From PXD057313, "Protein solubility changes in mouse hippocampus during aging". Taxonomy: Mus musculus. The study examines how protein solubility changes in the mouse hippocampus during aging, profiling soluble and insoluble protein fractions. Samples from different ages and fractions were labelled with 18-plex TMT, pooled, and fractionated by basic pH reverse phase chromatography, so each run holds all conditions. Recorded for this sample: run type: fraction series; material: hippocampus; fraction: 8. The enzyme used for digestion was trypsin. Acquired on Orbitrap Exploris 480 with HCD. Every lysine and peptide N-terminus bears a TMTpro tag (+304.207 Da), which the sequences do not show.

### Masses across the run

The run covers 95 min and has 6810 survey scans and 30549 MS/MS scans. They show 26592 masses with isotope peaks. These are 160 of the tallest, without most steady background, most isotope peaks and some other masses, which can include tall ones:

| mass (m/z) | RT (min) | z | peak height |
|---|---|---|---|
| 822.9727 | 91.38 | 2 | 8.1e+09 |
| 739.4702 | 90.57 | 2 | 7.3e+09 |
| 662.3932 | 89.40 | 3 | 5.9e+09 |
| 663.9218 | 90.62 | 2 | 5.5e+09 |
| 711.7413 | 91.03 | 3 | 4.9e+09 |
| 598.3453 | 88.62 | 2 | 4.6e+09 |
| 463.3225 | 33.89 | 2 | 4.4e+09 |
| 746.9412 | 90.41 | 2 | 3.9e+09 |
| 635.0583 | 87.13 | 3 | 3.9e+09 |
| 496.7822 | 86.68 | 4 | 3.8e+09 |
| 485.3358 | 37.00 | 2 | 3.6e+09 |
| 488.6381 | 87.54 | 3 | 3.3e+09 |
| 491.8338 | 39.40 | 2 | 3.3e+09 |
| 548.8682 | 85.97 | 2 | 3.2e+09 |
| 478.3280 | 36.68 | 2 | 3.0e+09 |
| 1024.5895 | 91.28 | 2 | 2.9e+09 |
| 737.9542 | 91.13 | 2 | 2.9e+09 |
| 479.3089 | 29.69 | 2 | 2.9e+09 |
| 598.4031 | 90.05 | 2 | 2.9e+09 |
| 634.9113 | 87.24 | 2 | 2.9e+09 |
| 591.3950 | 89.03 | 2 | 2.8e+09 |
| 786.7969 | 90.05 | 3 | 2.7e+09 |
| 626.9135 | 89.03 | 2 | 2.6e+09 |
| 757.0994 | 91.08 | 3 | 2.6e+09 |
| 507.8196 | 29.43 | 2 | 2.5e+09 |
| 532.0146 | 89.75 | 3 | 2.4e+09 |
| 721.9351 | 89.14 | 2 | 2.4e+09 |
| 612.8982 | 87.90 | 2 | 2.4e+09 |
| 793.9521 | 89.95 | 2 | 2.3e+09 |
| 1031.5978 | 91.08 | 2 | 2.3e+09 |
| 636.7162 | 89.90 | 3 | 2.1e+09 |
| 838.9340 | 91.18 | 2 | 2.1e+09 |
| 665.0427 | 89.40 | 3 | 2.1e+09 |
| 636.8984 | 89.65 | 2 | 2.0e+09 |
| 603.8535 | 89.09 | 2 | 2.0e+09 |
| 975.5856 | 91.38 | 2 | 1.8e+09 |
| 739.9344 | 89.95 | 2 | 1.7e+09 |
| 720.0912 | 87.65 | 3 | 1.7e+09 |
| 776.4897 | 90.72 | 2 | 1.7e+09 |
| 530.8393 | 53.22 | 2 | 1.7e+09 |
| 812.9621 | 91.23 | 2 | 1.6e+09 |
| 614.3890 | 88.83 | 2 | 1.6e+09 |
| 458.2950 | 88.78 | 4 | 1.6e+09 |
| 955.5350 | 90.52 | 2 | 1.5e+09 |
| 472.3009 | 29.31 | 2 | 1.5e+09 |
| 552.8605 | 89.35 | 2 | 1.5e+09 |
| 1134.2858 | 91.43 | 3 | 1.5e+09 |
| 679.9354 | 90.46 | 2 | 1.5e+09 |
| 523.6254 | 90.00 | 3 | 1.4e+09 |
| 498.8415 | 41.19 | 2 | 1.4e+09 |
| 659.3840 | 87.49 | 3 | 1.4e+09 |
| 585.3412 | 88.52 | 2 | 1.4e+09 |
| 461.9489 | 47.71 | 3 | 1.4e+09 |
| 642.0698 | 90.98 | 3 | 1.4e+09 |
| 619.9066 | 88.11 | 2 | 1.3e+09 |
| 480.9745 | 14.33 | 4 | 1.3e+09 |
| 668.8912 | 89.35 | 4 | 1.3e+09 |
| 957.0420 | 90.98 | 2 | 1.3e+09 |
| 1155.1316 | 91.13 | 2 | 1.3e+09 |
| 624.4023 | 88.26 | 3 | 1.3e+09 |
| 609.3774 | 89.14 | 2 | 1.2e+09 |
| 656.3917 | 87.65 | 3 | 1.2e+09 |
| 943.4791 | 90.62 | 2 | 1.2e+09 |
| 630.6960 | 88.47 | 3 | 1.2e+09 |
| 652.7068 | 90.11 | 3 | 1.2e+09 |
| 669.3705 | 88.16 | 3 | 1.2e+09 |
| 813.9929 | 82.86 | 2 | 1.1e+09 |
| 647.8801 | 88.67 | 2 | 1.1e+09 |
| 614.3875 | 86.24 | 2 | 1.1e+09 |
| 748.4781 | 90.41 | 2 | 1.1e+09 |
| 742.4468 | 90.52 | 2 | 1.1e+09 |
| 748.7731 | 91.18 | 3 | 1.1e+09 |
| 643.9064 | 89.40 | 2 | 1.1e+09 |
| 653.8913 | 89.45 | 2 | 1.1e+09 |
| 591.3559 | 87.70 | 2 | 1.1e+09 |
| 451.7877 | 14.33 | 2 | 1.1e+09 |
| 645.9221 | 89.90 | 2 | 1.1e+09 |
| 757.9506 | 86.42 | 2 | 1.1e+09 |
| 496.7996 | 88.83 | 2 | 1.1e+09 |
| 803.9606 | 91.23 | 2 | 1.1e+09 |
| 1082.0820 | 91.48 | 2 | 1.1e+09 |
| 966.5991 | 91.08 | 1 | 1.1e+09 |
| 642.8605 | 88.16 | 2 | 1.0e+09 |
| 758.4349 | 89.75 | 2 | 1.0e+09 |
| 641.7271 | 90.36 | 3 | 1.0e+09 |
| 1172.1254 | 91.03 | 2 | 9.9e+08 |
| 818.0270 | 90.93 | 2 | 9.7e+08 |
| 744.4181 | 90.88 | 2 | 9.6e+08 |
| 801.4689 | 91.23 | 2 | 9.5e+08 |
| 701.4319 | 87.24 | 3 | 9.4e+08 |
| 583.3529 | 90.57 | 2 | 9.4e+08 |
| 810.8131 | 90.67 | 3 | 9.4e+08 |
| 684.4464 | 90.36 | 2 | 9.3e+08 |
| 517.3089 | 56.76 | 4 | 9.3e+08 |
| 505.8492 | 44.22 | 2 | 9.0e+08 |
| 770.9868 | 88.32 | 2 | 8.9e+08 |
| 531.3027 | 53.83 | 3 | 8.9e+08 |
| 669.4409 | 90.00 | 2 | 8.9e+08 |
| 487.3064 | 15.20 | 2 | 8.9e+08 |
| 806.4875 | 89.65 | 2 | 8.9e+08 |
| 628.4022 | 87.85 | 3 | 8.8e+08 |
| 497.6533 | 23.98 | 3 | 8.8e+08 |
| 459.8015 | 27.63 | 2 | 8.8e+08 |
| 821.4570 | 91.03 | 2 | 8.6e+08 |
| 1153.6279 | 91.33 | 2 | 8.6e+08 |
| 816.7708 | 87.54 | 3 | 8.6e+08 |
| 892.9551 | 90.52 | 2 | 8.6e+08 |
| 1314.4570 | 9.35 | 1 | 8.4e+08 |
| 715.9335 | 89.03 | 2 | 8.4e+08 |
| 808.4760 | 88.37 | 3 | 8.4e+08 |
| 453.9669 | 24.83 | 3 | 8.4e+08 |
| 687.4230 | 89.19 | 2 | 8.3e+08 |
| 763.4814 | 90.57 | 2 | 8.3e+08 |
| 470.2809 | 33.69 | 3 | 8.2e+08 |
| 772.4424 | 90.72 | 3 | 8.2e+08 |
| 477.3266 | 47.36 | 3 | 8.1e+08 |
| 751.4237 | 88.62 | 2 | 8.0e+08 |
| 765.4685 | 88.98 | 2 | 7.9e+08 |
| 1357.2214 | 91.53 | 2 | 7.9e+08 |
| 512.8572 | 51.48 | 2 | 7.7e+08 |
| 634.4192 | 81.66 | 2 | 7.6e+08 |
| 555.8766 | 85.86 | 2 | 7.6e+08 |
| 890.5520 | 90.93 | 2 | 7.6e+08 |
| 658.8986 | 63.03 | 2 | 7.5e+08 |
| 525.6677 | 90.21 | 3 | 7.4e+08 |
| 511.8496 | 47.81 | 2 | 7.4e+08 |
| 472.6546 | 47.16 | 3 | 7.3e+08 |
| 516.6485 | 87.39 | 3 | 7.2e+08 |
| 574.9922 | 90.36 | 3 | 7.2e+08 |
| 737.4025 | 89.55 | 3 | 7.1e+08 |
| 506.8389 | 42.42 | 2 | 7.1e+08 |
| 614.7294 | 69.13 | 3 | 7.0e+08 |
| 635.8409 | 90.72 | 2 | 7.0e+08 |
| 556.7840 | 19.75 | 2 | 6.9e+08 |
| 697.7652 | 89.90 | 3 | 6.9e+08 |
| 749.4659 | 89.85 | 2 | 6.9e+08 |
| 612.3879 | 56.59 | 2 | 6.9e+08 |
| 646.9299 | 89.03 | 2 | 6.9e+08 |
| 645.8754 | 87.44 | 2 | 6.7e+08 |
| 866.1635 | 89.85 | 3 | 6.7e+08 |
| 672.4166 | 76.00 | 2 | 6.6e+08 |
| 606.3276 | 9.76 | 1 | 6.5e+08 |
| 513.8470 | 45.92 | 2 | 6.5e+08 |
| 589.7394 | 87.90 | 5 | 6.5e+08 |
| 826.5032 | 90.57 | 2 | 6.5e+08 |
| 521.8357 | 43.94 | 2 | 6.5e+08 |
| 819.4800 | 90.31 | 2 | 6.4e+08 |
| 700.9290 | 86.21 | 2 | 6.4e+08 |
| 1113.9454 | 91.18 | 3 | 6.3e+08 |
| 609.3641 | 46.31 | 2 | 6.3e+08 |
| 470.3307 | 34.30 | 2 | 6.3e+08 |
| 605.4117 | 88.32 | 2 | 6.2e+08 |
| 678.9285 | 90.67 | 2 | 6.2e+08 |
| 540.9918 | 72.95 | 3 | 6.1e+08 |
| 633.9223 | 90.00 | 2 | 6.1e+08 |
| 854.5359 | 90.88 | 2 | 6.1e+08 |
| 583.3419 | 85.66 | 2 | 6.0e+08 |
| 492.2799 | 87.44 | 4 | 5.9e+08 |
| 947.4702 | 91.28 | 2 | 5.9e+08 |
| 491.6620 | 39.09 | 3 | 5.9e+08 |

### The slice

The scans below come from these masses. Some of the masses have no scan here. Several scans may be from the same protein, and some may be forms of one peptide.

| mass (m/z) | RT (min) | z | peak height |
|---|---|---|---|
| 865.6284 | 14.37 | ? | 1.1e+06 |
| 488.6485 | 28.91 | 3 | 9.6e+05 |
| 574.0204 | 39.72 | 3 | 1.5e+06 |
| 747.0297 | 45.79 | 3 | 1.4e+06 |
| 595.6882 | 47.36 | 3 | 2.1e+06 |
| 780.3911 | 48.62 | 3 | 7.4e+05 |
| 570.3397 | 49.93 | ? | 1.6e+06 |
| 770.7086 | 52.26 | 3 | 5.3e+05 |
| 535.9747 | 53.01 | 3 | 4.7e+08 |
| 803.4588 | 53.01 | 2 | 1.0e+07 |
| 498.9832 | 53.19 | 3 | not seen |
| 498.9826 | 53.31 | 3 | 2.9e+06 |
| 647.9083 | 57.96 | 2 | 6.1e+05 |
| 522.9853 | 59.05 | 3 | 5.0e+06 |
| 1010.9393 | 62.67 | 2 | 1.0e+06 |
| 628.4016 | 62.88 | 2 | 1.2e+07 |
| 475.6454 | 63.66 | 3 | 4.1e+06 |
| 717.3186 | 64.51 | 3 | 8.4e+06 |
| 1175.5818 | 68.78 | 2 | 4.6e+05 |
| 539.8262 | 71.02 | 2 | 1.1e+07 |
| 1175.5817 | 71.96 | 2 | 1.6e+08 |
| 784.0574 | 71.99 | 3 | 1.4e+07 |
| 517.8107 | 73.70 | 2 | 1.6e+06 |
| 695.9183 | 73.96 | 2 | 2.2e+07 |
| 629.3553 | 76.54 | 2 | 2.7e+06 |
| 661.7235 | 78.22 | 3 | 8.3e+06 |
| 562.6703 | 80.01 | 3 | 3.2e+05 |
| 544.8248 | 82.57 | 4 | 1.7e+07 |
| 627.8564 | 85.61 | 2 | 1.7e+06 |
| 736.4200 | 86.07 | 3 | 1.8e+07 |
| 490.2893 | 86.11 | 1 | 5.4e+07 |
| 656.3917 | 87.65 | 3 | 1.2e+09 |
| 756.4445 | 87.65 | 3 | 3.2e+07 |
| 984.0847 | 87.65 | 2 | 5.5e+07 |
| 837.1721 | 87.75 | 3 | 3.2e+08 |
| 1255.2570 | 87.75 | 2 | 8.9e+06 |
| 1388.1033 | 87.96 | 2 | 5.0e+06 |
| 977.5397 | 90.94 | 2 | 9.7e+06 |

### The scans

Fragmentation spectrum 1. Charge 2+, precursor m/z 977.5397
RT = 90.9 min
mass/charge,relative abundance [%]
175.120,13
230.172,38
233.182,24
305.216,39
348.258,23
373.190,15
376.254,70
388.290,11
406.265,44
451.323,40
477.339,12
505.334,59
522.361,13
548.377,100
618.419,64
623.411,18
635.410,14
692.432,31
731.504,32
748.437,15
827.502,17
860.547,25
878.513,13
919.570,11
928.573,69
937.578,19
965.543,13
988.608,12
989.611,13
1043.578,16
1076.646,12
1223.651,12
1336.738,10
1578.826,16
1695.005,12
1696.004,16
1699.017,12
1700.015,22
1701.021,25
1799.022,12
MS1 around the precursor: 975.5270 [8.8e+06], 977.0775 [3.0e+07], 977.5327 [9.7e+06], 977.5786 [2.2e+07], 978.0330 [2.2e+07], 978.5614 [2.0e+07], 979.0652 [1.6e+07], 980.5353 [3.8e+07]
Best match: APFQYSEGFTAK
Confidence: near certain
From: Protein piccolo (Pclo, Q9QYX7)
Peak annotations: 451.323 -> y1+, 522.361 -> y2+, 623.411 -> y3+, 827.502 -> y5+, 1043.578 -> y7+, 1578.826 -> y11+, 376.254 -> b1+, 748.437 -> b4+, 505.334 -> y2-NH3+, 348.258 -> a1+, 373.190 -> int. PFQ, 305.216 -> whole tag

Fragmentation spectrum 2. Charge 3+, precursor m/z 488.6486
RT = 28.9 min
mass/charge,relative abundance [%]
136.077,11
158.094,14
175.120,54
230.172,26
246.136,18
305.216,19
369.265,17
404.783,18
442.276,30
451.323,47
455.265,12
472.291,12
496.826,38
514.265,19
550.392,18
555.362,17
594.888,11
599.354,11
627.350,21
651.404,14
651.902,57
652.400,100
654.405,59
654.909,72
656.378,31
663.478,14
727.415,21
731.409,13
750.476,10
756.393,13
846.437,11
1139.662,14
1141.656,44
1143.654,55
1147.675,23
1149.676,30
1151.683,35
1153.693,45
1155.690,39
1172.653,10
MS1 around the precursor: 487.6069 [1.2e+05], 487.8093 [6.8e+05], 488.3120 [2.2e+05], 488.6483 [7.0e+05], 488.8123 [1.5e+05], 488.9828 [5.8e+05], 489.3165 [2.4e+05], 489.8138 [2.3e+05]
Best match: KAPSPVTR
Confidence: near certain
From: ubiquitinyl hydrolase 1 (Usp31, E9Q6Y8)
Peak annotations: 175.120 -> y1+, 472.291 -> y4+, 656.378 -> y6+, 727.415 -> y7+, 369.265 -> b1++, 404.783 -> b2++, 496.826 -> b4++, 594.888 -> b6++, 158.094 -> y1-NH3+, 455.265 -> y4-NH3+, 305.216 -> whole tag

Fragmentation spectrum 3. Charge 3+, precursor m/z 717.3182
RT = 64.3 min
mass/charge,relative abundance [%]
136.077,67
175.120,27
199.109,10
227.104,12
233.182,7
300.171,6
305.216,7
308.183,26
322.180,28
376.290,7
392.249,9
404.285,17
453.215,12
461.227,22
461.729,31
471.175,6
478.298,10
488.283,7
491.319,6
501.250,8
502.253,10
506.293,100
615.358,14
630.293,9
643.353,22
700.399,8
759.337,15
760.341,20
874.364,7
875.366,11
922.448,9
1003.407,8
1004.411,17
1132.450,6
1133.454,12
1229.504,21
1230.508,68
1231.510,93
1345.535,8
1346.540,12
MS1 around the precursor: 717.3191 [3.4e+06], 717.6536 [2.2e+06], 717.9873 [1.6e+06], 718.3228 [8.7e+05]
Best match: SNHYDPEEDEEYYR
Confidence: near certain
From: Tight junction protein 1 (Tjp1, P39447)
Peak annotations: 175.120 -> y1+, 501.250 -> y3+, 630.293 -> y4+, 759.337 -> y5+, 874.364 -> y6+, 1003.407 -> y7+, 1132.450 -> y8+, 1229.504 -> y9+, 392.249 -> b1+, 506.293 -> b2+, 643.353 -> b3+, 322.180 -> b3++, 461.227 -> b5++, 488.283 -> b2-H2O+, 478.298 -> a2+, 615.358 -> a3+, 199.109 -> int. PE-CO, 227.104 -> int. PE, 471.175 -> int. DPEE, 136.077 -> immonium Y, 305.216 -> whole tag

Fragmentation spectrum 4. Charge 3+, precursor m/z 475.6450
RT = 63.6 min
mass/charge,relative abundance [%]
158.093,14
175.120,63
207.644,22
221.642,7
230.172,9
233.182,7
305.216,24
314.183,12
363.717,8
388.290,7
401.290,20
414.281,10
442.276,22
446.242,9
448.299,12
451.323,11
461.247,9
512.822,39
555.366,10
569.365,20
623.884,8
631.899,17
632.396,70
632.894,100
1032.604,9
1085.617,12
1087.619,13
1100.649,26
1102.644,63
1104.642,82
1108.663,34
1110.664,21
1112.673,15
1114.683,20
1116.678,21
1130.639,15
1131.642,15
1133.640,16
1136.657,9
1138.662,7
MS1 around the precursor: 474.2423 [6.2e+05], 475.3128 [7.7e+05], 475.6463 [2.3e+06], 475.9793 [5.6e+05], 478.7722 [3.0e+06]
Best match: SKAELLR
Confidence: very likely
From: Pleckstrin homology-like domain family B member 1 (Phldb1, Q6PDH0)
Peak annotations: 175.120 -> y1+, 401.290 -> y3+, 448.299 -> b3++, 512.822 -> b4++, 569.365 -> b5++, 158.093 -> y1-NH3+, 305.216 -> whole tag

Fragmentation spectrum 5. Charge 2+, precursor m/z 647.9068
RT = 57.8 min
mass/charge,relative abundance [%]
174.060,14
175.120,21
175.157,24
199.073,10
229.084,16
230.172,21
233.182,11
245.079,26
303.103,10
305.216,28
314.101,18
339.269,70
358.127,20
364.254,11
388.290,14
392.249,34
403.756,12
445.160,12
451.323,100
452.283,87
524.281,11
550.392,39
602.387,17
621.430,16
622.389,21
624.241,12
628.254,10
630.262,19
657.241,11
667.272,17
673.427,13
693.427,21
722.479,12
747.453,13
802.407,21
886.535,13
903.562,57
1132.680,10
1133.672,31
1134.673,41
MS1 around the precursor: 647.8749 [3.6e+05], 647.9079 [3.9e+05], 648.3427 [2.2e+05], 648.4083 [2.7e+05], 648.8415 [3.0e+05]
Best match: SPLAGNK
Confidence: near certain
From: Lysine-specific demethylase PHF2 (Phf2, Q9WTU0)
Peak annotations: 451.323 -> y1+, 622.389 -> y3+, 693.427 -> y4+, 403.756 -> y5++, 903.562 -> y6+, 452.283 -> y6++, 392.249 -> b1+, 602.387 -> b3+, 673.427 -> b4+, 886.535 -> y6-NH3+, 364.254 -> a1+, 305.216 -> whole tag

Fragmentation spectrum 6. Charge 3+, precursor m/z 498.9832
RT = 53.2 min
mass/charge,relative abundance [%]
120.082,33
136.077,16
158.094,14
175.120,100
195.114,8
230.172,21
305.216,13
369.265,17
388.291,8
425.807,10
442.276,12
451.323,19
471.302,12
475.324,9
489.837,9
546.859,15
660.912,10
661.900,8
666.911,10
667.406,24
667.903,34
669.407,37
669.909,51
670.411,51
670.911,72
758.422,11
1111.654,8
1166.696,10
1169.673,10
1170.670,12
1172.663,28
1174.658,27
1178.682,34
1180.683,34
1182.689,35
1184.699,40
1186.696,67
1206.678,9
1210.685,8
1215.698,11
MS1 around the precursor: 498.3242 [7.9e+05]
Best match: KLQNLDR
Confidence: near certain
From: Angiotensin-converting enzyme (Ace, P09470)
Peak annotations: 175.120 -> y1+, 758.422 -> y6+, 369.265 -> b1++, 425.807 -> b2++, 489.837 -> b3++, 546.859 -> b4++, 660.912 -> b6++, 158.094 -> y1-NH3+, 305.216 -> whole tag

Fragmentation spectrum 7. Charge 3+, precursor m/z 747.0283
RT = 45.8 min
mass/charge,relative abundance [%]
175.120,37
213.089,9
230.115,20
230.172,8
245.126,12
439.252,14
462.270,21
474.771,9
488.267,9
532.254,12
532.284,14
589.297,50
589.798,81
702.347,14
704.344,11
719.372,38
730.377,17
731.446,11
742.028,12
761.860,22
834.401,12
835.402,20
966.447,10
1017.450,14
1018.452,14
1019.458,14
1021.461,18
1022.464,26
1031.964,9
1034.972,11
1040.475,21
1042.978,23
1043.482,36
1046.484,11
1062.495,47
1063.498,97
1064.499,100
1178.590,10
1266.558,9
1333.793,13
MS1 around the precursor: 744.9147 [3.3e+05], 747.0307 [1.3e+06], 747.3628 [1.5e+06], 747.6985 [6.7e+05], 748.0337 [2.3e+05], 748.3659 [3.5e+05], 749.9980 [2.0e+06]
Best match: RDEQAASDPMDQETVSR
Confidence: very likely
From: Protein MON2 homolog (Mon2, Q80TL7)
Peak annotations: 175.120 -> y1+, 462.270 -> y4+, 719.372 -> y6+, 834.401 -> y7+, 1062.495 -> y9+, 488.267 -> b6++, 589.297 -> b8++, 245.126 -> y2-NH3+, 702.347 -> y6-NH3+, 230.115 -> int. AAS

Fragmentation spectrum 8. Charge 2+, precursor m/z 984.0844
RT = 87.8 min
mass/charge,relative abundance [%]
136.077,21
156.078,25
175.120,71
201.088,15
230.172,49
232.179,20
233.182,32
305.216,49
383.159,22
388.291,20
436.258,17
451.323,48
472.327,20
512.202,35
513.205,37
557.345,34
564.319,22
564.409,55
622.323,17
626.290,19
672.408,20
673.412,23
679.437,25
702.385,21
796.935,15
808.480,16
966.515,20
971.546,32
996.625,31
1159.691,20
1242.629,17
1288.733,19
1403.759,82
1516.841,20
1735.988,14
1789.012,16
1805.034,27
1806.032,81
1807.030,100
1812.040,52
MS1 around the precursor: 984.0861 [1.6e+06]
Best match: MQKYEDIK
Confidence: near certain
From: Neuronal membrane glycoprotein M6-a (Gpm6a, P35802)
Peak annotations: 451.323 -> y1+, 564.409 -> y2+, 679.437 -> y3+, 808.480 -> y4+, 971.546 -> y5+, 436.258 -> b1+, 564.319 -> b2+, 996.625 -> b3+, 1159.691 -> b4+, 1288.733 -> b5+, 1403.759 -> b6+, 702.385 -> b6++, 1516.841 -> b7+, 136.077 -> immonium Y, 305.216 -> whole tag

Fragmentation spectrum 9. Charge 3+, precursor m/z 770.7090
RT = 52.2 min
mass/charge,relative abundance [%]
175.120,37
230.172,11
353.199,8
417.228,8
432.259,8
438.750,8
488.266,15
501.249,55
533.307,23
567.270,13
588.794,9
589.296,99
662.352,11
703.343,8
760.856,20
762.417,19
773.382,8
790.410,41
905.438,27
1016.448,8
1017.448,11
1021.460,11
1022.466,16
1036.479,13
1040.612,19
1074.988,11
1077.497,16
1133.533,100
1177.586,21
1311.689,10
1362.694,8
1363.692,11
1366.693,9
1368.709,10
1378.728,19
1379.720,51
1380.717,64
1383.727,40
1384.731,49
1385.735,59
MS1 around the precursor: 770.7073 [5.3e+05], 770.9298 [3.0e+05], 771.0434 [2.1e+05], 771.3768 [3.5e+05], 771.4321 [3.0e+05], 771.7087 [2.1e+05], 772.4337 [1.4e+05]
Best match: RDEQAASDPMDQETAVSR
Confidence: near certain
From: a variant or close relative of Protein MON2 homolog (Mon2, Q80TL7)
Peak annotations: 175.120 -> y1+, 432.259 -> y4+, 533.307 -> y5+, 662.352 -> y6+, 790.410 -> y7+, 905.438 -> y8+, 1036.479 -> y9+, 1133.533 -> y10+, 567.270 -> y10++, 353.199 -> b3++, 417.228 -> b4++, 488.266 -> b6++, 1177.586 -> b8+, 589.296 -> b8++, 703.343 -> b10++, 760.856 -> b11++, 773.382 -> y7-NH3+

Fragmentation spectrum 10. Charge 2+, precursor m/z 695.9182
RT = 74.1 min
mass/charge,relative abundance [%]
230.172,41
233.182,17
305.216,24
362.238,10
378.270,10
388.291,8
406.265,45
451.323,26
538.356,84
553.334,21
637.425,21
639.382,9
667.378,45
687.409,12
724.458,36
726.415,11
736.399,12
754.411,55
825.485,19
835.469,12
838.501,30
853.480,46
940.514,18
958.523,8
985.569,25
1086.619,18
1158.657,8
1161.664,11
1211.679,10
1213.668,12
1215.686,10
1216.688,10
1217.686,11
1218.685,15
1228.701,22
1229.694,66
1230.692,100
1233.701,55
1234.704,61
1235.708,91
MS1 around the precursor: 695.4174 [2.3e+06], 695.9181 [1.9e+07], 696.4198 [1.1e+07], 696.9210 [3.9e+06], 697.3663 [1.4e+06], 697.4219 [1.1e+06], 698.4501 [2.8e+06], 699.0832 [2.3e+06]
Best match: TFNSVSK
Confidence: near certain
From: Gamma-aminobutyric acid receptor subunit alpha-1 (Gabra1, P62812) (or a close relative)
Peak annotations: 451.323 -> y1+, 538.356 -> y2+, 637.425 -> y3+, 724.458 -> y4+, 838.501 -> y5+, 985.569 -> y6+, 406.265 -> b1+, 553.334 -> b2+, 667.378 -> b3+, 754.411 -> b4+, 853.480 -> b5+, 940.514 -> b6+, 736.399 -> b4-H2O+, 835.469 -> b5-H2O+, 378.270 -> a1+, 639.382 -> a3+, 726.415 -> a4+, 825.485 -> a5+, 687.409 -> p-NH3++, 305.216 -> whole tag

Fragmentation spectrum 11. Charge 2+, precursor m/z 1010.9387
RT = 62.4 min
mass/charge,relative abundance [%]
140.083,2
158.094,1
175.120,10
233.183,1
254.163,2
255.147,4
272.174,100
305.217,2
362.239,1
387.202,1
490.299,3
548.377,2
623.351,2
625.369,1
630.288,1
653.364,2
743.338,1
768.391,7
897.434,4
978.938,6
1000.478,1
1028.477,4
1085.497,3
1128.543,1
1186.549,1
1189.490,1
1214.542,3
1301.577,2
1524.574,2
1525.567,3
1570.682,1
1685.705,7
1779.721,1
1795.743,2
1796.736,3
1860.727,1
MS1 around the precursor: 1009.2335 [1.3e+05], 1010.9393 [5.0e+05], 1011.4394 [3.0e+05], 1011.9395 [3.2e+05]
Best match: GQYDEMGESM[Oxidation]ADDPR
Confidence: near certain
From: Protein piccolo (Pclo, Q9QYX7)
Peak annotations: 175.120 -> y1+, 272.174 -> y2+, 387.202 -> y3+, 362.239 -> b1+, 490.299 -> b2+, 653.364 -> b3+, 768.391 -> b4+, 897.434 -> b5+, 1028.477 -> b6+, 1085.497 -> b7+, 1214.542 -> b8+, 1301.577 -> b9+, 158.094 -> y1-NH3+, 254.163 -> y2-H2O+, 255.147 -> y2-NH3+, 743.338 -> y7-CH4SO+, 1189.490 -> y11-CH4SO+, 1570.682 -> b12-CH4SO+, 1685.705 -> b13-CH4SO+, 625.369 -> a3+, 1000.478 -> a6+, 1186.549 -> a8+, 978.938 -> p-CH4SO++, 305.217 -> whole tag

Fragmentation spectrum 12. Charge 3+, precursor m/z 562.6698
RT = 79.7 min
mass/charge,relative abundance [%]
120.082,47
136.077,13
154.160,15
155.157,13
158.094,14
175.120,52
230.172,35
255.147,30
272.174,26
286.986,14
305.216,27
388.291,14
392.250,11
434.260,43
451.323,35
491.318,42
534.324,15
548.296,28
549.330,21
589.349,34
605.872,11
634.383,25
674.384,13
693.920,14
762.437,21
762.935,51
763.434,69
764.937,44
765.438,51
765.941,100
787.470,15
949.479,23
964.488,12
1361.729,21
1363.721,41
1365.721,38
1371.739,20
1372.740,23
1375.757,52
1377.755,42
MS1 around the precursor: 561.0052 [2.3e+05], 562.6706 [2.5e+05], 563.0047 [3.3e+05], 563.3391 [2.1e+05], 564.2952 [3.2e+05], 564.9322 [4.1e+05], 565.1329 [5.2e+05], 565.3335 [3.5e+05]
Best match: KGSSELGFPR
Confidence: near certain
From: RING finger protein 208 (Rnf208, Q8K0W3)
Peak annotations: 175.120 -> y1+, 272.174 -> y2+, 589.349 -> y5+, 949.479 -> y9+, 549.330 -> b5++, 605.872 -> b6++, 634.383 -> b7++, 158.094 -> y1-NH3+, 255.147 -> y2-NH3+, 120.082 -> immonium F, 305.216 -> whole tag

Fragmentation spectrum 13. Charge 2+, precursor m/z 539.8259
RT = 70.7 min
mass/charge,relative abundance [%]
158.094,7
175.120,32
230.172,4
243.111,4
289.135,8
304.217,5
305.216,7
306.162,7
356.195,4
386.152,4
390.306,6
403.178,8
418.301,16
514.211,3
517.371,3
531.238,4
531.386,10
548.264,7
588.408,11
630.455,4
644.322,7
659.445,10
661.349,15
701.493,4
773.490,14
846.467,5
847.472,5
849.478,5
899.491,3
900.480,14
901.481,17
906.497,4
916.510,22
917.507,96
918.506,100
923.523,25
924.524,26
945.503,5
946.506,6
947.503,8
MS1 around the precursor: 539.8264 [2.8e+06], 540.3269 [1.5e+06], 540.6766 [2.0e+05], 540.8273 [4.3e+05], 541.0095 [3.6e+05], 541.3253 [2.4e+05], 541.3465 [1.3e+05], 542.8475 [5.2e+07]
Best match: IIGANMR
Confidence: near certain
From: Unconventional myosin-Va (Myo5a, Q99104) (or a close relative)
Peak annotations: 175.120 -> y1+, 306.162 -> y2+, 548.264 -> y5+, 661.349 -> y6+, 418.301 -> b1+, 531.386 -> b2+, 588.408 -> b3+, 659.445 -> b4+, 773.490 -> b5+, 158.094 -> y1-NH3+, 289.135 -> y2-NH3+, 403.178 -> y3-NH3+, 531.238 -> y5-NH3+, 644.322 -> y6-NH3+, 390.306 -> a1+, 243.111 -> int. GAN, 356.195 -> int. IGAN, 305.216 -> whole tag

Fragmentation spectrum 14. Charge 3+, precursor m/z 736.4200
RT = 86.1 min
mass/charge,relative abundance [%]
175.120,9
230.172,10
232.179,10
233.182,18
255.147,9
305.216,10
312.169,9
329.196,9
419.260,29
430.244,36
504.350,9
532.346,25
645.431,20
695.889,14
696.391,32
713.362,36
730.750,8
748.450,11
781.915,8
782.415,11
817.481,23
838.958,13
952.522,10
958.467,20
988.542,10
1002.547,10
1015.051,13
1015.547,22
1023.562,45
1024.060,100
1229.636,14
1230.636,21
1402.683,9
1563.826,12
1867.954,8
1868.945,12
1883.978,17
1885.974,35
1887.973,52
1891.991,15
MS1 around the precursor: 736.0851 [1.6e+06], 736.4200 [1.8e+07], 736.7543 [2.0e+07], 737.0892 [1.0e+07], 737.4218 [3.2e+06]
Best match: NLLGDKGSTPGETGPR
Confidence: near certain
From: Serine/threonine-protein kinase LMTK3 (Lmtk3, Q5XJV6)
Peak annotations: 175.120 -> y1+, 329.196 -> y3+, 430.244 -> y4+, 713.362 -> y7+, 958.467 -> y10+, 695.889 -> y11++, 781.915 -> y13++, 419.260 -> b1+, 532.346 -> b2+, 645.431 -> b3+, 817.481 -> b5+, 255.147 -> y2-NH3+, 312.169 -> y3-NH3+, 504.350 -> a2+, 730.750 -> p-NH3+++, 305.216 -> whole tag, 782.415 -> y13++ iso1

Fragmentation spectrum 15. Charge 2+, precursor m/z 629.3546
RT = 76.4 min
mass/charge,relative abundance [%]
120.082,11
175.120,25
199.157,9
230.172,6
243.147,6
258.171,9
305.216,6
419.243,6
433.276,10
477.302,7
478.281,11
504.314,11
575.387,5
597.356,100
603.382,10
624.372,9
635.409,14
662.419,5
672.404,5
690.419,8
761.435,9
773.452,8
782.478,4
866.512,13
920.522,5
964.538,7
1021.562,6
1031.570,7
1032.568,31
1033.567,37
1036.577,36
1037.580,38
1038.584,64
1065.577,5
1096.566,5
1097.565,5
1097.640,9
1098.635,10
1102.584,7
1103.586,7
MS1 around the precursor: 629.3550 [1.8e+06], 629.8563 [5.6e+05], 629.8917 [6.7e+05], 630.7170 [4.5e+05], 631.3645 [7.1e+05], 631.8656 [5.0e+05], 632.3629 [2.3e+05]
Best match: QAVSM[Oxidation]FVR
Confidence: near certain
From: Alpha-aminoadipic semialdehyde dehydrogenase (Aldh7a1, Q9DBF1)
Peak annotations: 175.120 -> y1+, 433.276 -> b1+, 504.314 -> b2+, 603.382 -> b3+, 690.419 -> b4+, 761.435 -> y7-CH4SO+, 672.404 -> b4-H2O+, 773.452 -> b5-CH4SO+, 920.522 -> b6-CH4SO+, 1065.577 -> b7-H2O+, 575.387 -> a3+, 662.419 -> a4+, 597.356 -> p-CH4SO++, 120.082 -> immonium F, 305.216 -> whole tag

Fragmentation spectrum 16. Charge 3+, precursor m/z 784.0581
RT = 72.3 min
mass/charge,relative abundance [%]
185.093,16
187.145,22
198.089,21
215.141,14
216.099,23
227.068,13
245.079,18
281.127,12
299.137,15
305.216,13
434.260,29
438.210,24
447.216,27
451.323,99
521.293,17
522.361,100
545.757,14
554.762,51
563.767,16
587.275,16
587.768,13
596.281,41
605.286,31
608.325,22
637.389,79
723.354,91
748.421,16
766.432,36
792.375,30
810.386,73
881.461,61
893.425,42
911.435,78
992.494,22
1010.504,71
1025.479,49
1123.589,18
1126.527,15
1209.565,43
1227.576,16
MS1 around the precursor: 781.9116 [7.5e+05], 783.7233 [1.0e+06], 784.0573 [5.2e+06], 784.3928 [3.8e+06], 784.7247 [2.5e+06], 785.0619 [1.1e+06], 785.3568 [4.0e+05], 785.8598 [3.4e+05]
Best match: ESSDSTNTTIEDEDAK
Confidence: near certain
From: Calcium/calmodulin-dependent protein kinase type II subunit beta (Camk2b, P28652)
Peak annotations: 451.323 -> y1+, 522.361 -> y2+, 637.389 -> y3+, 766.432 -> y4+, 881.461 -> y5+, 1010.504 -> y6+, 1123.589 -> y7+, 434.260 -> b1+, 521.293 -> b2+, 608.325 -> b3+, 723.354 -> b4+, 810.386 -> b5+, 911.435 -> b6+, 1025.479 -> b7+, 1126.527 -> b8+, 1227.576 -> b9+, 748.421 -> y4-H2O+, 992.494 -> y6-H2O+, 792.375 -> b5-H2O+, 893.425 -> b6-H2O+, 1209.565 -> b9-H2O+, 187.145 -> int. TI-CO, 198.089 -> int. TN-H2O, 215.141 -> int. TI, 216.099 -> int. TN, 227.068 -> int. ED-H2O, 245.079 -> int. ED, 305.216 -> whole tag

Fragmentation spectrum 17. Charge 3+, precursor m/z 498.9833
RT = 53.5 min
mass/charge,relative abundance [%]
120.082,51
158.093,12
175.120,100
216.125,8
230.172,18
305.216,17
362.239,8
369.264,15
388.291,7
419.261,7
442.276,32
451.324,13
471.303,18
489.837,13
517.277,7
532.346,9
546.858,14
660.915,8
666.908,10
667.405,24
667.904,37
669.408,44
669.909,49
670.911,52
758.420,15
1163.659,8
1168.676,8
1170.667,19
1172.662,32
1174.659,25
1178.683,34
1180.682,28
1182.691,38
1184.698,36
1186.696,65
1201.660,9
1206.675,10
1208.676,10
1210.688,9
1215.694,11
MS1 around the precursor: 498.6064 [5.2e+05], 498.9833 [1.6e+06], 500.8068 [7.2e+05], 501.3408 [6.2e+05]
Same precursor as scan 6 and at about the same time. Recurring here: that scan's b1++, b3++, b4++, b6++, y1+ and y6+.
Best match: KLQNLDR
Confidence: very likely
From: Angiotensin-converting enzyme (Ace, P09470)
Peak annotations: 175.120 -> y1+, 517.277 -> y4+, 758.420 -> y6+, 369.264 -> b1++, 489.837 -> b3++, 546.858 -> b4++, 660.915 -> b6++, 158.093 -> y1-NH3+, 305.216 -> whole tag

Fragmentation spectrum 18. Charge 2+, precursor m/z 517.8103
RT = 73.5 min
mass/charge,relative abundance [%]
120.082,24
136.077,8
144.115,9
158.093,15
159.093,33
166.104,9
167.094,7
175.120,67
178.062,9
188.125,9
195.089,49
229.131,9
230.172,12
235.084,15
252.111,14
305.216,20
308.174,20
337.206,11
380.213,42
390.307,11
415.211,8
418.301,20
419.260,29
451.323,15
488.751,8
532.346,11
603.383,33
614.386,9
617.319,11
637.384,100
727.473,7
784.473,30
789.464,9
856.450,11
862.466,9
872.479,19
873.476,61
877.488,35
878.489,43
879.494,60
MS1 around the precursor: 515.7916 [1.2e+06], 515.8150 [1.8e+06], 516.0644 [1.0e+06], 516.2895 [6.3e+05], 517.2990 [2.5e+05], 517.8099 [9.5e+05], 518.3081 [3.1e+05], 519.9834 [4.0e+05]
Best match: LGGAWAR
Confidence: near certain
From: Leucine-rich repeat and fibronectin type-III domain-containing protein 4 (Lrfn4, Q80XU8)
Peak annotations: 175.120 -> y1+, 617.319 -> y6+, 418.301 -> b1+, 532.346 -> b3+, 603.383 -> b4+, 789.464 -> b5+, 158.093 -> y1-NH3+, 229.131 -> y2-NH3+, 415.211 -> y3-NH3+, 390.307 -> a1+, 159.093 -> immonium W, 305.216 -> whole tag

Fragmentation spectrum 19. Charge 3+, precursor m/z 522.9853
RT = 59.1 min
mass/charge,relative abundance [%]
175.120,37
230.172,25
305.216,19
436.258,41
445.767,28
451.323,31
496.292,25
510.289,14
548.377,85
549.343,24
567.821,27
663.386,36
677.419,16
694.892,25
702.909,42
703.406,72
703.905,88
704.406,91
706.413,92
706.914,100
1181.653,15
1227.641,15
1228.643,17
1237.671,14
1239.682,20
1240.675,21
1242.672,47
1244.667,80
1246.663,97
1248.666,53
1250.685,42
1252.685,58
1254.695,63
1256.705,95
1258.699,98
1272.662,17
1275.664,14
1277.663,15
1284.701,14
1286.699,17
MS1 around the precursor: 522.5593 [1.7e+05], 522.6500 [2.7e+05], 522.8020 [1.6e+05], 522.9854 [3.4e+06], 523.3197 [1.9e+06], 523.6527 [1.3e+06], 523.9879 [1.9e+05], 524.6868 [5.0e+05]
Best match: MLNAREPK
Confidence: near certain
From: Vesicle-fusing ATPase (Nsf, P46460)
Peak annotations: 451.323 -> y1+, 548.377 -> y2+, 677.419 -> y3+, 436.258 -> b1+, 549.343 -> b2+, 663.386 -> b3+, 445.767 -> b5++, 510.289 -> b6++, 305.216 -> whole tag

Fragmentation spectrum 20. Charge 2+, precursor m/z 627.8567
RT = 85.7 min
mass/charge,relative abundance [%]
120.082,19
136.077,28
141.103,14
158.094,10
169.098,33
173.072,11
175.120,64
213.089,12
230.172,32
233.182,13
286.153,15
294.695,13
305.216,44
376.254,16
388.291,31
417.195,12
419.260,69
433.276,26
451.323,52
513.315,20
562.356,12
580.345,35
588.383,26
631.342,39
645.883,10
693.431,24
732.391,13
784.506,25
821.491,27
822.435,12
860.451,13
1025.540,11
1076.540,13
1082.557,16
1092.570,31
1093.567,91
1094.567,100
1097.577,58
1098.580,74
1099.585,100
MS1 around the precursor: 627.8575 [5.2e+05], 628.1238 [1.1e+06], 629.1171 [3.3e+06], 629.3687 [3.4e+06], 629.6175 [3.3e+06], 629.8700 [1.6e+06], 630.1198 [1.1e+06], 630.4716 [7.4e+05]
Best match: QFLQMQR
Confidence: near certain
From: Adhesion G protein-coupled receptor B1 (Adgrb1, Q3UHD1)
Peak annotations: 175.120 -> y1+, 822.435 -> y6+, 433.276 -> b1+, 580.345 -> b2+, 693.431 -> b3+, 821.491 -> b4+, 158.094 -> y1-NH3+, 286.153 -> y2-NH3+, 417.195 -> y3-NH3+, 120.082 -> immonium F, 305.216 -> whole tag

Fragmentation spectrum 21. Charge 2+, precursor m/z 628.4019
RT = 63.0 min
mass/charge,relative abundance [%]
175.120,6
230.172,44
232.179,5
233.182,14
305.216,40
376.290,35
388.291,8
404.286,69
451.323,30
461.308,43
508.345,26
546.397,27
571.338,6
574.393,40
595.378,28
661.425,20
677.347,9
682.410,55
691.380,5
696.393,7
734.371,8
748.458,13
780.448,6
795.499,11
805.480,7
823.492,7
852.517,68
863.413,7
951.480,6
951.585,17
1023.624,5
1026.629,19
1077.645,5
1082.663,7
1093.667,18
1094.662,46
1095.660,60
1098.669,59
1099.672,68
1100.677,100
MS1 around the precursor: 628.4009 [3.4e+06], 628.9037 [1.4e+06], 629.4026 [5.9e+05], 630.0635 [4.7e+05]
Best match: VGISSGK
Confidence: near certain
From: CCA tRNA nucleotidyltransferase 1, mitochondrial (Trnt1, Q8K1J6)
Peak annotations: 451.323 -> y1+, 508.345 -> y2+, 595.378 -> y3+, 682.410 -> y4+, 795.499 -> y5+, 852.517 -> y6+, 404.286 -> b1+, 461.308 -> b2+, 574.393 -> b3+, 661.425 -> b4+, 748.458 -> b5+, 805.480 -> b6+, 376.290 -> a1+, 546.397 -> a3+, 305.216 -> whole tag

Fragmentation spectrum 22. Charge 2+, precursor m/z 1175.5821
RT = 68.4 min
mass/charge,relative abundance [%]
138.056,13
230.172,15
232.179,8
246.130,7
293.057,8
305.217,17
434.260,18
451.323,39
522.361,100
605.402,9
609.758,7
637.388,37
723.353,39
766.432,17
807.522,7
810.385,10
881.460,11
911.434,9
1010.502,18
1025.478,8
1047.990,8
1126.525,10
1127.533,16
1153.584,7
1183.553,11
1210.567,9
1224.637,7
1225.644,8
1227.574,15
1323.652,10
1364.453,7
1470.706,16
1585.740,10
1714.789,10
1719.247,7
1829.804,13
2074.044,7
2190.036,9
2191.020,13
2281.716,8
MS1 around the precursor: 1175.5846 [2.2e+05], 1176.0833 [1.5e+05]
Same neutral mass as scan 16, at another charge, but 4 min earlier. Shared peaks include scan 16's b8+, b9+, y1+, y2+, y3+, y4+, y5+ and y6+.
Best match: ESSDSTNTTIEDEDAK
Confidence: near certain
From: Calcium/calmodulin-dependent protein kinase type II subunit beta (Camk2b, P28652)
Peak annotations: 451.323 -> y1+, 522.361 -> y2+, 637.388 -> y3+, 766.432 -> y4+, 881.460 -> y5+, 1010.502 -> y6+, 1224.637 -> y8+, 434.260 -> b1+, 723.353 -> b4+, 810.385 -> b5+, 911.434 -> b6+, 1025.478 -> b7+, 1126.525 -> b8+, 1227.574 -> b9+, 305.217 -> whole tag, 1225.644 -> y8+ iso1

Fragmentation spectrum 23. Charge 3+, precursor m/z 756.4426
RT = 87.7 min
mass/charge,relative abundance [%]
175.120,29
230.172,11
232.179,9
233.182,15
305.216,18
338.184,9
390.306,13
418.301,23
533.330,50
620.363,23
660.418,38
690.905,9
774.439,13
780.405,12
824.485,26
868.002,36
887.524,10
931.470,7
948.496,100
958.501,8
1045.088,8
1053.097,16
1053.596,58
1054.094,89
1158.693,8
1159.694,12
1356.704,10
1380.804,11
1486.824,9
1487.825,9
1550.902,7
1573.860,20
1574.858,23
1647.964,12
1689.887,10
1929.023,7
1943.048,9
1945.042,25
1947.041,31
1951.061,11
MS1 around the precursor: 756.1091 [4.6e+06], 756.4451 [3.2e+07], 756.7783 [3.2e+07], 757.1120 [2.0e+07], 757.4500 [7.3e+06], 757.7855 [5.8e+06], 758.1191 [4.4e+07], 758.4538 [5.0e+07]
Best match: IDSPGLKPASQQVYR
Confidence: near certain
From: a variant or close relative of Tight junction protein 1 (Tjp1, P39447)
Peak annotations: 175.120 -> y1+, 338.184 -> y2+, 780.405 -> y6+, 948.496 -> y8+, 1380.804 -> y9+, 690.905 -> y9++, 1550.902 -> y11+, 1647.964 -> y12+, 824.485 -> y12++, 868.002 -> y13++, 418.301 -> b1+, 533.330 -> b2+, 620.363 -> b3+, 774.439 -> b5+, 887.524 -> b6+, 660.418 -> b7++, 931.470 -> y8-NH3+, 390.306 -> a1+, 305.216 -> whole tag

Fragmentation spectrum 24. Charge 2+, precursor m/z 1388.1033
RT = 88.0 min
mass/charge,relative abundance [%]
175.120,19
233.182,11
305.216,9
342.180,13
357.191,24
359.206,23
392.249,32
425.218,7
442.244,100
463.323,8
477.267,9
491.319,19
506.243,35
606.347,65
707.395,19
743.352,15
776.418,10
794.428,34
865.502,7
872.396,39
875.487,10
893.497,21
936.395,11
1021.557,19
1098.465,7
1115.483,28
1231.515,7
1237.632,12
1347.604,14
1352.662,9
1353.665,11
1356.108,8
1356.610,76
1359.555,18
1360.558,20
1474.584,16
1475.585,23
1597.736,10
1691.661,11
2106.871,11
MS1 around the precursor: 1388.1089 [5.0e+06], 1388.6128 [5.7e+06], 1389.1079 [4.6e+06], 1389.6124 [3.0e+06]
Best match: SVDTSVQTDDEDQDEWDM[Oxidation]PSR
Confidence: near certain
From: Protein piccolo (Pclo, Q9QYX7)
Peak annotations: 175.120 -> y1+, 359.206 -> y3+, 506.243 -> y4+, 936.395 -> y7+, 392.249 -> b1+, 491.319 -> b2+, 606.347 -> b3+, 707.395 -> b4+, 794.428 -> b5+, 893.497 -> b6+, 1021.557 -> b7+, 1237.632 -> b9+, 1352.662 -> b10+, 342.180 -> y3-NH3+, 442.244 -> y4-CH4SO+, 743.352 -> y6-CH4SO+, 872.396 -> y7-CH4SO+, 1115.483 -> y9-CH4SO+, 1359.555 -> y11-CH4SO+, 1474.584 -> y12-CH4SO+, 776.418 -> b5-H2O+, 875.487 -> b6-H2O+, 463.323 -> a2+, 865.502 -> a6+, 1356.108 -> p-CH4SO++, 305.216 -> whole tag, 1353.665 -> b10+ iso1, 1360.558 -> y11-CH4SO+ iso1, 1475.585 -> y12-CH4SO+ iso1

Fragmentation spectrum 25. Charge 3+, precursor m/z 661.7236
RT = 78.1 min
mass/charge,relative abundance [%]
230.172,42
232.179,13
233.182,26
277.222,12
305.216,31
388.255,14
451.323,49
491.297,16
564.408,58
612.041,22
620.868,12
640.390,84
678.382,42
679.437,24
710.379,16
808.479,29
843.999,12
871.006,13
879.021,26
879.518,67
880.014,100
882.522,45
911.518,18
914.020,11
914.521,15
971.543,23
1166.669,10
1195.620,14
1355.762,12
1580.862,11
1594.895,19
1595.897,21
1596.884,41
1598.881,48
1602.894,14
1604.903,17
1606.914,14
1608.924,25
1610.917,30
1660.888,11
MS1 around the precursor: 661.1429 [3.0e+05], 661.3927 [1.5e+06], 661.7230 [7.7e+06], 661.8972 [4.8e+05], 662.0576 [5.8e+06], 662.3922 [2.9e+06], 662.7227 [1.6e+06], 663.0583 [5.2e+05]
Compared with scan 8, the neutral mass is about 15.99 Da heavier. The peaks in common include scan 8's y1+, y2+, y3+, y4+ and y5+. Moved by the same mass, divided by the ion's charge: scan 8's b6++ to 710.379.
Best match: M[Oxidation]QKYEDIK
Confidence: near certain
From: Neuronal membrane glycoprotein M6-a (Gpm6a, P35802)
Peak annotations: 451.323 -> y1+, 564.408 -> y2+, 679.437 -> y3+, 808.479 -> y4+, 971.543 -> y5+, 710.379 -> b6++, 1355.762 -> b6-CH4SO+, 640.390 -> p-CH4SO+++, 305.216 -> whole tag

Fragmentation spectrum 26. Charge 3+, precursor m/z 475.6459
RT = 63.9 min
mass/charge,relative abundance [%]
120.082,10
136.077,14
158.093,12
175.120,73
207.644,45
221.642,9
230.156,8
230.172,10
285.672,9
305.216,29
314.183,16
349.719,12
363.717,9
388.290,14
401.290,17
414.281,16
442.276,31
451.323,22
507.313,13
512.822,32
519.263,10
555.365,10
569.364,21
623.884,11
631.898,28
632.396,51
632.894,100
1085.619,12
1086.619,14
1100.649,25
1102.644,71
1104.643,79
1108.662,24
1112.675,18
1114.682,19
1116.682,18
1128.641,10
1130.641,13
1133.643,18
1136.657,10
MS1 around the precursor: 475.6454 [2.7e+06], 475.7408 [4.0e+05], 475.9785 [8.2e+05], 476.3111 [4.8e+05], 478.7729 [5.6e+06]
The same precursor as scan 4 and at about the same time. Shared peaks include scan 4's b4++, b5++, y1+ and y3+.
Best match: SKAELLR
Confidence: very likely
From: Pleckstrin homology-like domain family B member 1 (Phldb1, Q6PDH0)
Peak annotations: 175.120 -> y1+, 401.290 -> y3+, 512.822 -> b4++, 569.364 -> b5++, 158.093 -> y1-NH3+, 305.216 -> whole tag

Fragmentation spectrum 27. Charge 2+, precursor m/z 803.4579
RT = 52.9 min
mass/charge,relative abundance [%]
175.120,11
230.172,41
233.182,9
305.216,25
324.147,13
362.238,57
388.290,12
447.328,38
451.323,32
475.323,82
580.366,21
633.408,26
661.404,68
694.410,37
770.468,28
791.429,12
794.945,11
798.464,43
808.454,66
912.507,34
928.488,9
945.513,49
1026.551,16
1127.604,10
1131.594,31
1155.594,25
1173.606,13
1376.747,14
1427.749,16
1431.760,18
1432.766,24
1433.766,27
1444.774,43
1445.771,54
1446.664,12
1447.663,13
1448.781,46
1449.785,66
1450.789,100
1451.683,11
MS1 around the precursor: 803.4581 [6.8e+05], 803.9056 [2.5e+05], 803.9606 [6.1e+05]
Best match: GIWHNNEK
Confidence: near certain
From: Creatine kinase U-type, mitochondrial (Ckmt1, P30275)
Peak annotations: 451.323 -> y1+, 580.366 -> y2+, 694.410 -> y3+, 808.454 -> y4+, 945.513 -> y5+, 1131.594 -> y6+, 362.238 -> b1+, 475.323 -> b2+, 661.404 -> b3+, 798.464 -> b4+, 912.507 -> b5+, 1026.551 -> b6+, 1155.594 -> b7+, 791.429 -> y4-NH3+, 928.488 -> y5-NH3+, 447.328 -> a2+, 633.408 -> a3+, 770.468 -> a4+, 1127.604 -> a7+, 794.945 -> p-NH3++, 324.147 -> int. WH, 305.216 -> whole tag

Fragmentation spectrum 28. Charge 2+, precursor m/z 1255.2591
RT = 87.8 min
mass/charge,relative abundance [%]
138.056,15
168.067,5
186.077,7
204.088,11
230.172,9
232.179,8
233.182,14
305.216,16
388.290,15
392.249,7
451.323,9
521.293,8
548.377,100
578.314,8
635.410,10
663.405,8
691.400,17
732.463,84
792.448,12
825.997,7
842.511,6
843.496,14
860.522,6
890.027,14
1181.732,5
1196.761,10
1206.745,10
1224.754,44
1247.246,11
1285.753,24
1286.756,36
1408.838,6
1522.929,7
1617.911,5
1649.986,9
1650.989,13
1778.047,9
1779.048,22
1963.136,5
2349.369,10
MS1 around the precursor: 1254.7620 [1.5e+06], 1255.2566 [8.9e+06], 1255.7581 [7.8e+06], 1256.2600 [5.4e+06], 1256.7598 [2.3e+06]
Best match: SEGITKPSLQQPSPK
Confidence: near certain
From: Protein piccolo (Pclo, Q9QYX7)
Peak annotations: 451.323 -> y1+, 548.377 -> y2+, 635.410 -> y3+, 732.463 -> y4+, 860.522 -> y5+, 1285.753 -> y9+, 392.249 -> b1+, 521.293 -> b2+, 578.314 -> b3+, 691.400 -> b4+, 792.448 -> b5+, 1224.754 -> b6+, 1408.838 -> b8+, 1649.986 -> b10+, 1778.047 -> b11+, 842.511 -> y5-H2O+, 843.496 -> y5-NH3+, 1206.745 -> b6-H2O+, 663.405 -> a4+, 1196.761 -> a6+, 305.216 -> whole tag, 1286.756 -> y9+ iso1, 1650.989 -> b10+ iso1

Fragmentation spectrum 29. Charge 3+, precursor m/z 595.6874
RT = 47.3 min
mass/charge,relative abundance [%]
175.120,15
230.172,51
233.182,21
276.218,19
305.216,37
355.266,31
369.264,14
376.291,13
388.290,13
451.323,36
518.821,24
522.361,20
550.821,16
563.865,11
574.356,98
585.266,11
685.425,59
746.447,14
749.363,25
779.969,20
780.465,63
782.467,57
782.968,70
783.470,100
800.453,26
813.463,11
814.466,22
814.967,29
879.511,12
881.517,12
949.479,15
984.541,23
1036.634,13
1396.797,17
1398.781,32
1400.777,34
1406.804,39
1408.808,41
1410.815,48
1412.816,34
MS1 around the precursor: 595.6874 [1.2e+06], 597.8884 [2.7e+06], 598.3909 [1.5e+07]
Best match: KM[Oxidation]TDYAK
Confidence: very likely
From: 26S proteasome non-ATPase regulatory subunit 8 (Psmd8, Q9CX56)
Peak annotations: 451.323 -> y1+, 522.361 -> y2+, 685.425 -> y3+, 800.453 -> y4+, 369.264 -> b1++, 550.821 -> b4++, 984.541 -> y6-CH4SO+, 1036.634 -> b4-CH4SO+, 574.356 -> p-CH4SO+++, 305.216 -> whole tag

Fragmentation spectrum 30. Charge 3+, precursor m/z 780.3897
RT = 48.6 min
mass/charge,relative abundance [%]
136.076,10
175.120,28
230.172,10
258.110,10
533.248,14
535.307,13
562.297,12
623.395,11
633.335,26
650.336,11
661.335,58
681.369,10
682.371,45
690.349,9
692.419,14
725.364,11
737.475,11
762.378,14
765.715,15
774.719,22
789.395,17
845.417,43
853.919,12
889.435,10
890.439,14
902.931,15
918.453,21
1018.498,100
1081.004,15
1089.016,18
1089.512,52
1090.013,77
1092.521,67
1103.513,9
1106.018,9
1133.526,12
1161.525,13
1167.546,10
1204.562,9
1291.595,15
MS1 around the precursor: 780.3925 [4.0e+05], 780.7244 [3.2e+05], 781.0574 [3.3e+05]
Best match: TEDRELSADGAQEATGTQR
Confidence: near certain
From: Ubiquitin carboxyl-terminal hydrolase 8 (Usp8, Q80U87)
Peak annotations: 175.120 -> y1+, 562.297 -> y5+, 633.335 -> y6+, 762.378 -> y7+, 890.439 -> y8+, 1018.498 -> y10+, 1133.526 -> y11+, 1204.562 -> y12+, 1291.595 -> y13+, 845.417 -> y16++, 902.931 -> y17++, 535.307 -> b2+, 650.336 -> b3+, 661.335 -> b9++, 725.364 -> b11++, 789.395 -> b12++, 853.919 -> b13++, 889.435 -> b14++, 918.453 -> b5-NH3+, 774.719 -> p-NH3+++, 258.110 -> int. QE

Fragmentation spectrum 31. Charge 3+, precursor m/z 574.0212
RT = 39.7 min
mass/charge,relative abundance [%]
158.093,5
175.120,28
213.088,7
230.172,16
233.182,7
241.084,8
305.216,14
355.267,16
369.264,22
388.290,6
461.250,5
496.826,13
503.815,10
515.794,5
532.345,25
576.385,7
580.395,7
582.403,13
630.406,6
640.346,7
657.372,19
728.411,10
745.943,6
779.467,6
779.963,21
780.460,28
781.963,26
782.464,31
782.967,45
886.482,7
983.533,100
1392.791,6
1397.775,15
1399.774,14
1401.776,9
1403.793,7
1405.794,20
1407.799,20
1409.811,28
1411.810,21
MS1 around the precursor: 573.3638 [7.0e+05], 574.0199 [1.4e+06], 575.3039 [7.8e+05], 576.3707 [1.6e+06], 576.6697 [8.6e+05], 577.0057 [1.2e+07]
Best match: KPSAAPVSAQR
Confidence: near certain
From: BRCA1-associated protein (Brap, Q99MP8)
Peak annotations: 175.120 -> y1+, 461.250 -> y4+, 657.372 -> y6+, 728.411 -> y7+, 886.482 -> y9+, 983.533 -> y10+, 369.264 -> b1++, 496.826 -> b4++, 532.345 -> b5++, 630.406 -> b7++, 158.093 -> y1-NH3+, 640.346 -> y6-NH3+, 305.216 -> whole tag

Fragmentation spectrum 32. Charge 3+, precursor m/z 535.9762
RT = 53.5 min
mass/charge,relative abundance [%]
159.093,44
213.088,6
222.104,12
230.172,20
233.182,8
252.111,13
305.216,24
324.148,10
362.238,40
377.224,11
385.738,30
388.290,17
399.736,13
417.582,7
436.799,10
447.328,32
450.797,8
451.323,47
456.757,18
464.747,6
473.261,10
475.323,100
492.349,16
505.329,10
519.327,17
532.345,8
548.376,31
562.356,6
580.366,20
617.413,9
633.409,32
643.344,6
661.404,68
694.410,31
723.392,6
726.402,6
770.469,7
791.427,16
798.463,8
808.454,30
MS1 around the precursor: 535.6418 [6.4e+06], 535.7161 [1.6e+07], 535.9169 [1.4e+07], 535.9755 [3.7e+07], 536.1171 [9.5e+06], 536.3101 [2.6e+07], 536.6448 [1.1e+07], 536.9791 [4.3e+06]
The same neutral mass as scan 27, at another charge. The peaks in common include scan 27's b1+, b2+, b3+, b4+, y1+, y2+, y3+ and y4+.
Best match: GIWHNNEK
Confidence: near certain
From: Creatine kinase U-type, mitochondrial (Ckmt1, P30275)
Peak annotations: 451.323 -> y1+, 580.366 -> y2+, 694.410 -> y3+, 808.454 -> y4+, 473.261 -> y5++, 362.238 -> b1+, 475.323 -> b2+, 661.404 -> b3+, 798.463 -> b4+, 399.736 -> b4++, 456.757 -> b5++, 562.356 -> y2-H2O+, 791.427 -> y4-NH3+, 464.747 -> y5-NH3++, 447.328 -> a2+, 633.409 -> a3+, 770.469 -> a4+, 252.111 -> int. HN, 324.148 -> int. WH, 159.093 -> immonium W, 305.216 -> whole tag

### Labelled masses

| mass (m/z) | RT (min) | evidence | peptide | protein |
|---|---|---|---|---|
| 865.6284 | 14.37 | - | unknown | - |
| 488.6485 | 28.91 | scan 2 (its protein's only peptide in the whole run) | KAPSPVTR | Usp31 (rests on one peptide) |
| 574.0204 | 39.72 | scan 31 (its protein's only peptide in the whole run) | KPSAAPVSAQR | Brap (rests on one peptide) |
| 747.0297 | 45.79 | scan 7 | RDEQAASDPMDQETVSR | Mon2 |
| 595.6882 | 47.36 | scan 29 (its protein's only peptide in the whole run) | KM[Oxidation]TDYAK | Psmd8 (rests on one peptide) |
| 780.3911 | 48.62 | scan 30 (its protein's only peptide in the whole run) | TEDRELSADGAQEATGTQR | Usp8 (rests on one peptide) |
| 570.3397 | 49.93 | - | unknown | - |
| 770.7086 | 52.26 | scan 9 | RDEQAASDPMDQETAVSR | a variant or close relative of Mon2 |
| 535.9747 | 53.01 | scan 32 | GIWHNNEK | Ckmt1 |
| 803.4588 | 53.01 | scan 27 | GIWHNNEK | Ckmt1 |
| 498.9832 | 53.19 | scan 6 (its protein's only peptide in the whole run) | KLQNLDR | Ace (rests on one peptide) |
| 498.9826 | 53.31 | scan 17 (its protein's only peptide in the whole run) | KLQNLDR | Ace (rests on one peptide) |
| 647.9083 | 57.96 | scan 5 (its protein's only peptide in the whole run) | SPLAGNK | Phf2 (rests on one peptide) |
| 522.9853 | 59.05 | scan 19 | MLNAREPK | Nsf |
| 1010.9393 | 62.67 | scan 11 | GQYDEMGESM[Oxidation]ADDPR | Pclo |
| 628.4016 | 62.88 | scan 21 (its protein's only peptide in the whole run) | VGISSGK | Trnt1 (rests on one peptide) |
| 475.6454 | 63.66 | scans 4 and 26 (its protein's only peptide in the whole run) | SKAELLR | Phldb1 (rests on one peptide) |
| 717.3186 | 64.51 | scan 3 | SNHYDPEEDEEYYR | Tjp1 |
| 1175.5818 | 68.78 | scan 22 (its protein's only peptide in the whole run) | ESSDSTNTTIEDEDAK | Camk2b (rests on one peptide) |
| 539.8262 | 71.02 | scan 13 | IIGANMR | Myo5a (or a close relative) |
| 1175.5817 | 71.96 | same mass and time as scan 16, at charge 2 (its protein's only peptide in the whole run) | ESSDSTNTTIEDEDAK | Camk2b (rests on one peptide) |
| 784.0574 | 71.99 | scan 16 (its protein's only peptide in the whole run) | ESSDSTNTTIEDEDAK | Camk2b (rests on one peptide) |
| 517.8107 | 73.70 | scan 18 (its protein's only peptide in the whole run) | LGGAWAR | Lrfn4 (rests on one peptide) |
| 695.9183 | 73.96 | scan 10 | TFNSVSK | Gabra1 (or a close relative) |
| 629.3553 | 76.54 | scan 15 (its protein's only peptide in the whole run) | QAVSM[Oxidation]FVR | Aldh7a1 (rests on one peptide) |
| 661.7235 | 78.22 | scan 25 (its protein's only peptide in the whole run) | M[Oxidation]QKYEDIK | Gpm6a (rests on one peptide) |
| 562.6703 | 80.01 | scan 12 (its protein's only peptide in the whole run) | KGSSELGFPR | Rnf208 (rests on one peptide) |
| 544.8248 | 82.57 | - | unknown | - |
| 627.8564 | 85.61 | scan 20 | QFLQMQR | Adgrb1 |
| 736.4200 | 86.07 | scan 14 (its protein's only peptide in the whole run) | NLLGDKGSTPGETGPR | Lmtk3 (rests on one peptide) |
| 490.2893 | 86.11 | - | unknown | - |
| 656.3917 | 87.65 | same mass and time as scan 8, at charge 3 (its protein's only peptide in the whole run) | MQKYEDIK | Gpm6a (rests on one peptide) |
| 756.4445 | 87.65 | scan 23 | IDSPGLKPASQQVYR | a variant or close relative of Tjp1 |
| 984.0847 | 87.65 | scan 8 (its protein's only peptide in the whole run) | MQKYEDIK | Gpm6a (rests on one peptide) |
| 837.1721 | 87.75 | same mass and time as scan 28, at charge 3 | SEGITKPSLQQPSPK | Pclo |
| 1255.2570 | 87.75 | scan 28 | SEGITKPSLQQPSPK | Pclo |
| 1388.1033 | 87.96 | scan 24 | SVDTSVQTDDEDQDEWDM[Oxidation]PSR | Pclo |
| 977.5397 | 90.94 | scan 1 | APFQYSEGFTAK | Pclo |

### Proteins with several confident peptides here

- Scans 1, 11, 24 and 28: 4 peptides of Protein piccolo (Pclo, Q9QYX7). These scans cover residues 200-214, 3350-3364, 3396-3416 and 3625-3636 of its 5068 residues.
- Scans 3 and 23: 2 peptides of Tight junction protein 1 (Tjp1, P39447) or of its close relatives.
- Scans 7 and 9: 2 peptides of Protein MON2 homolog (Mon2, Q80TL7) or of its close relatives.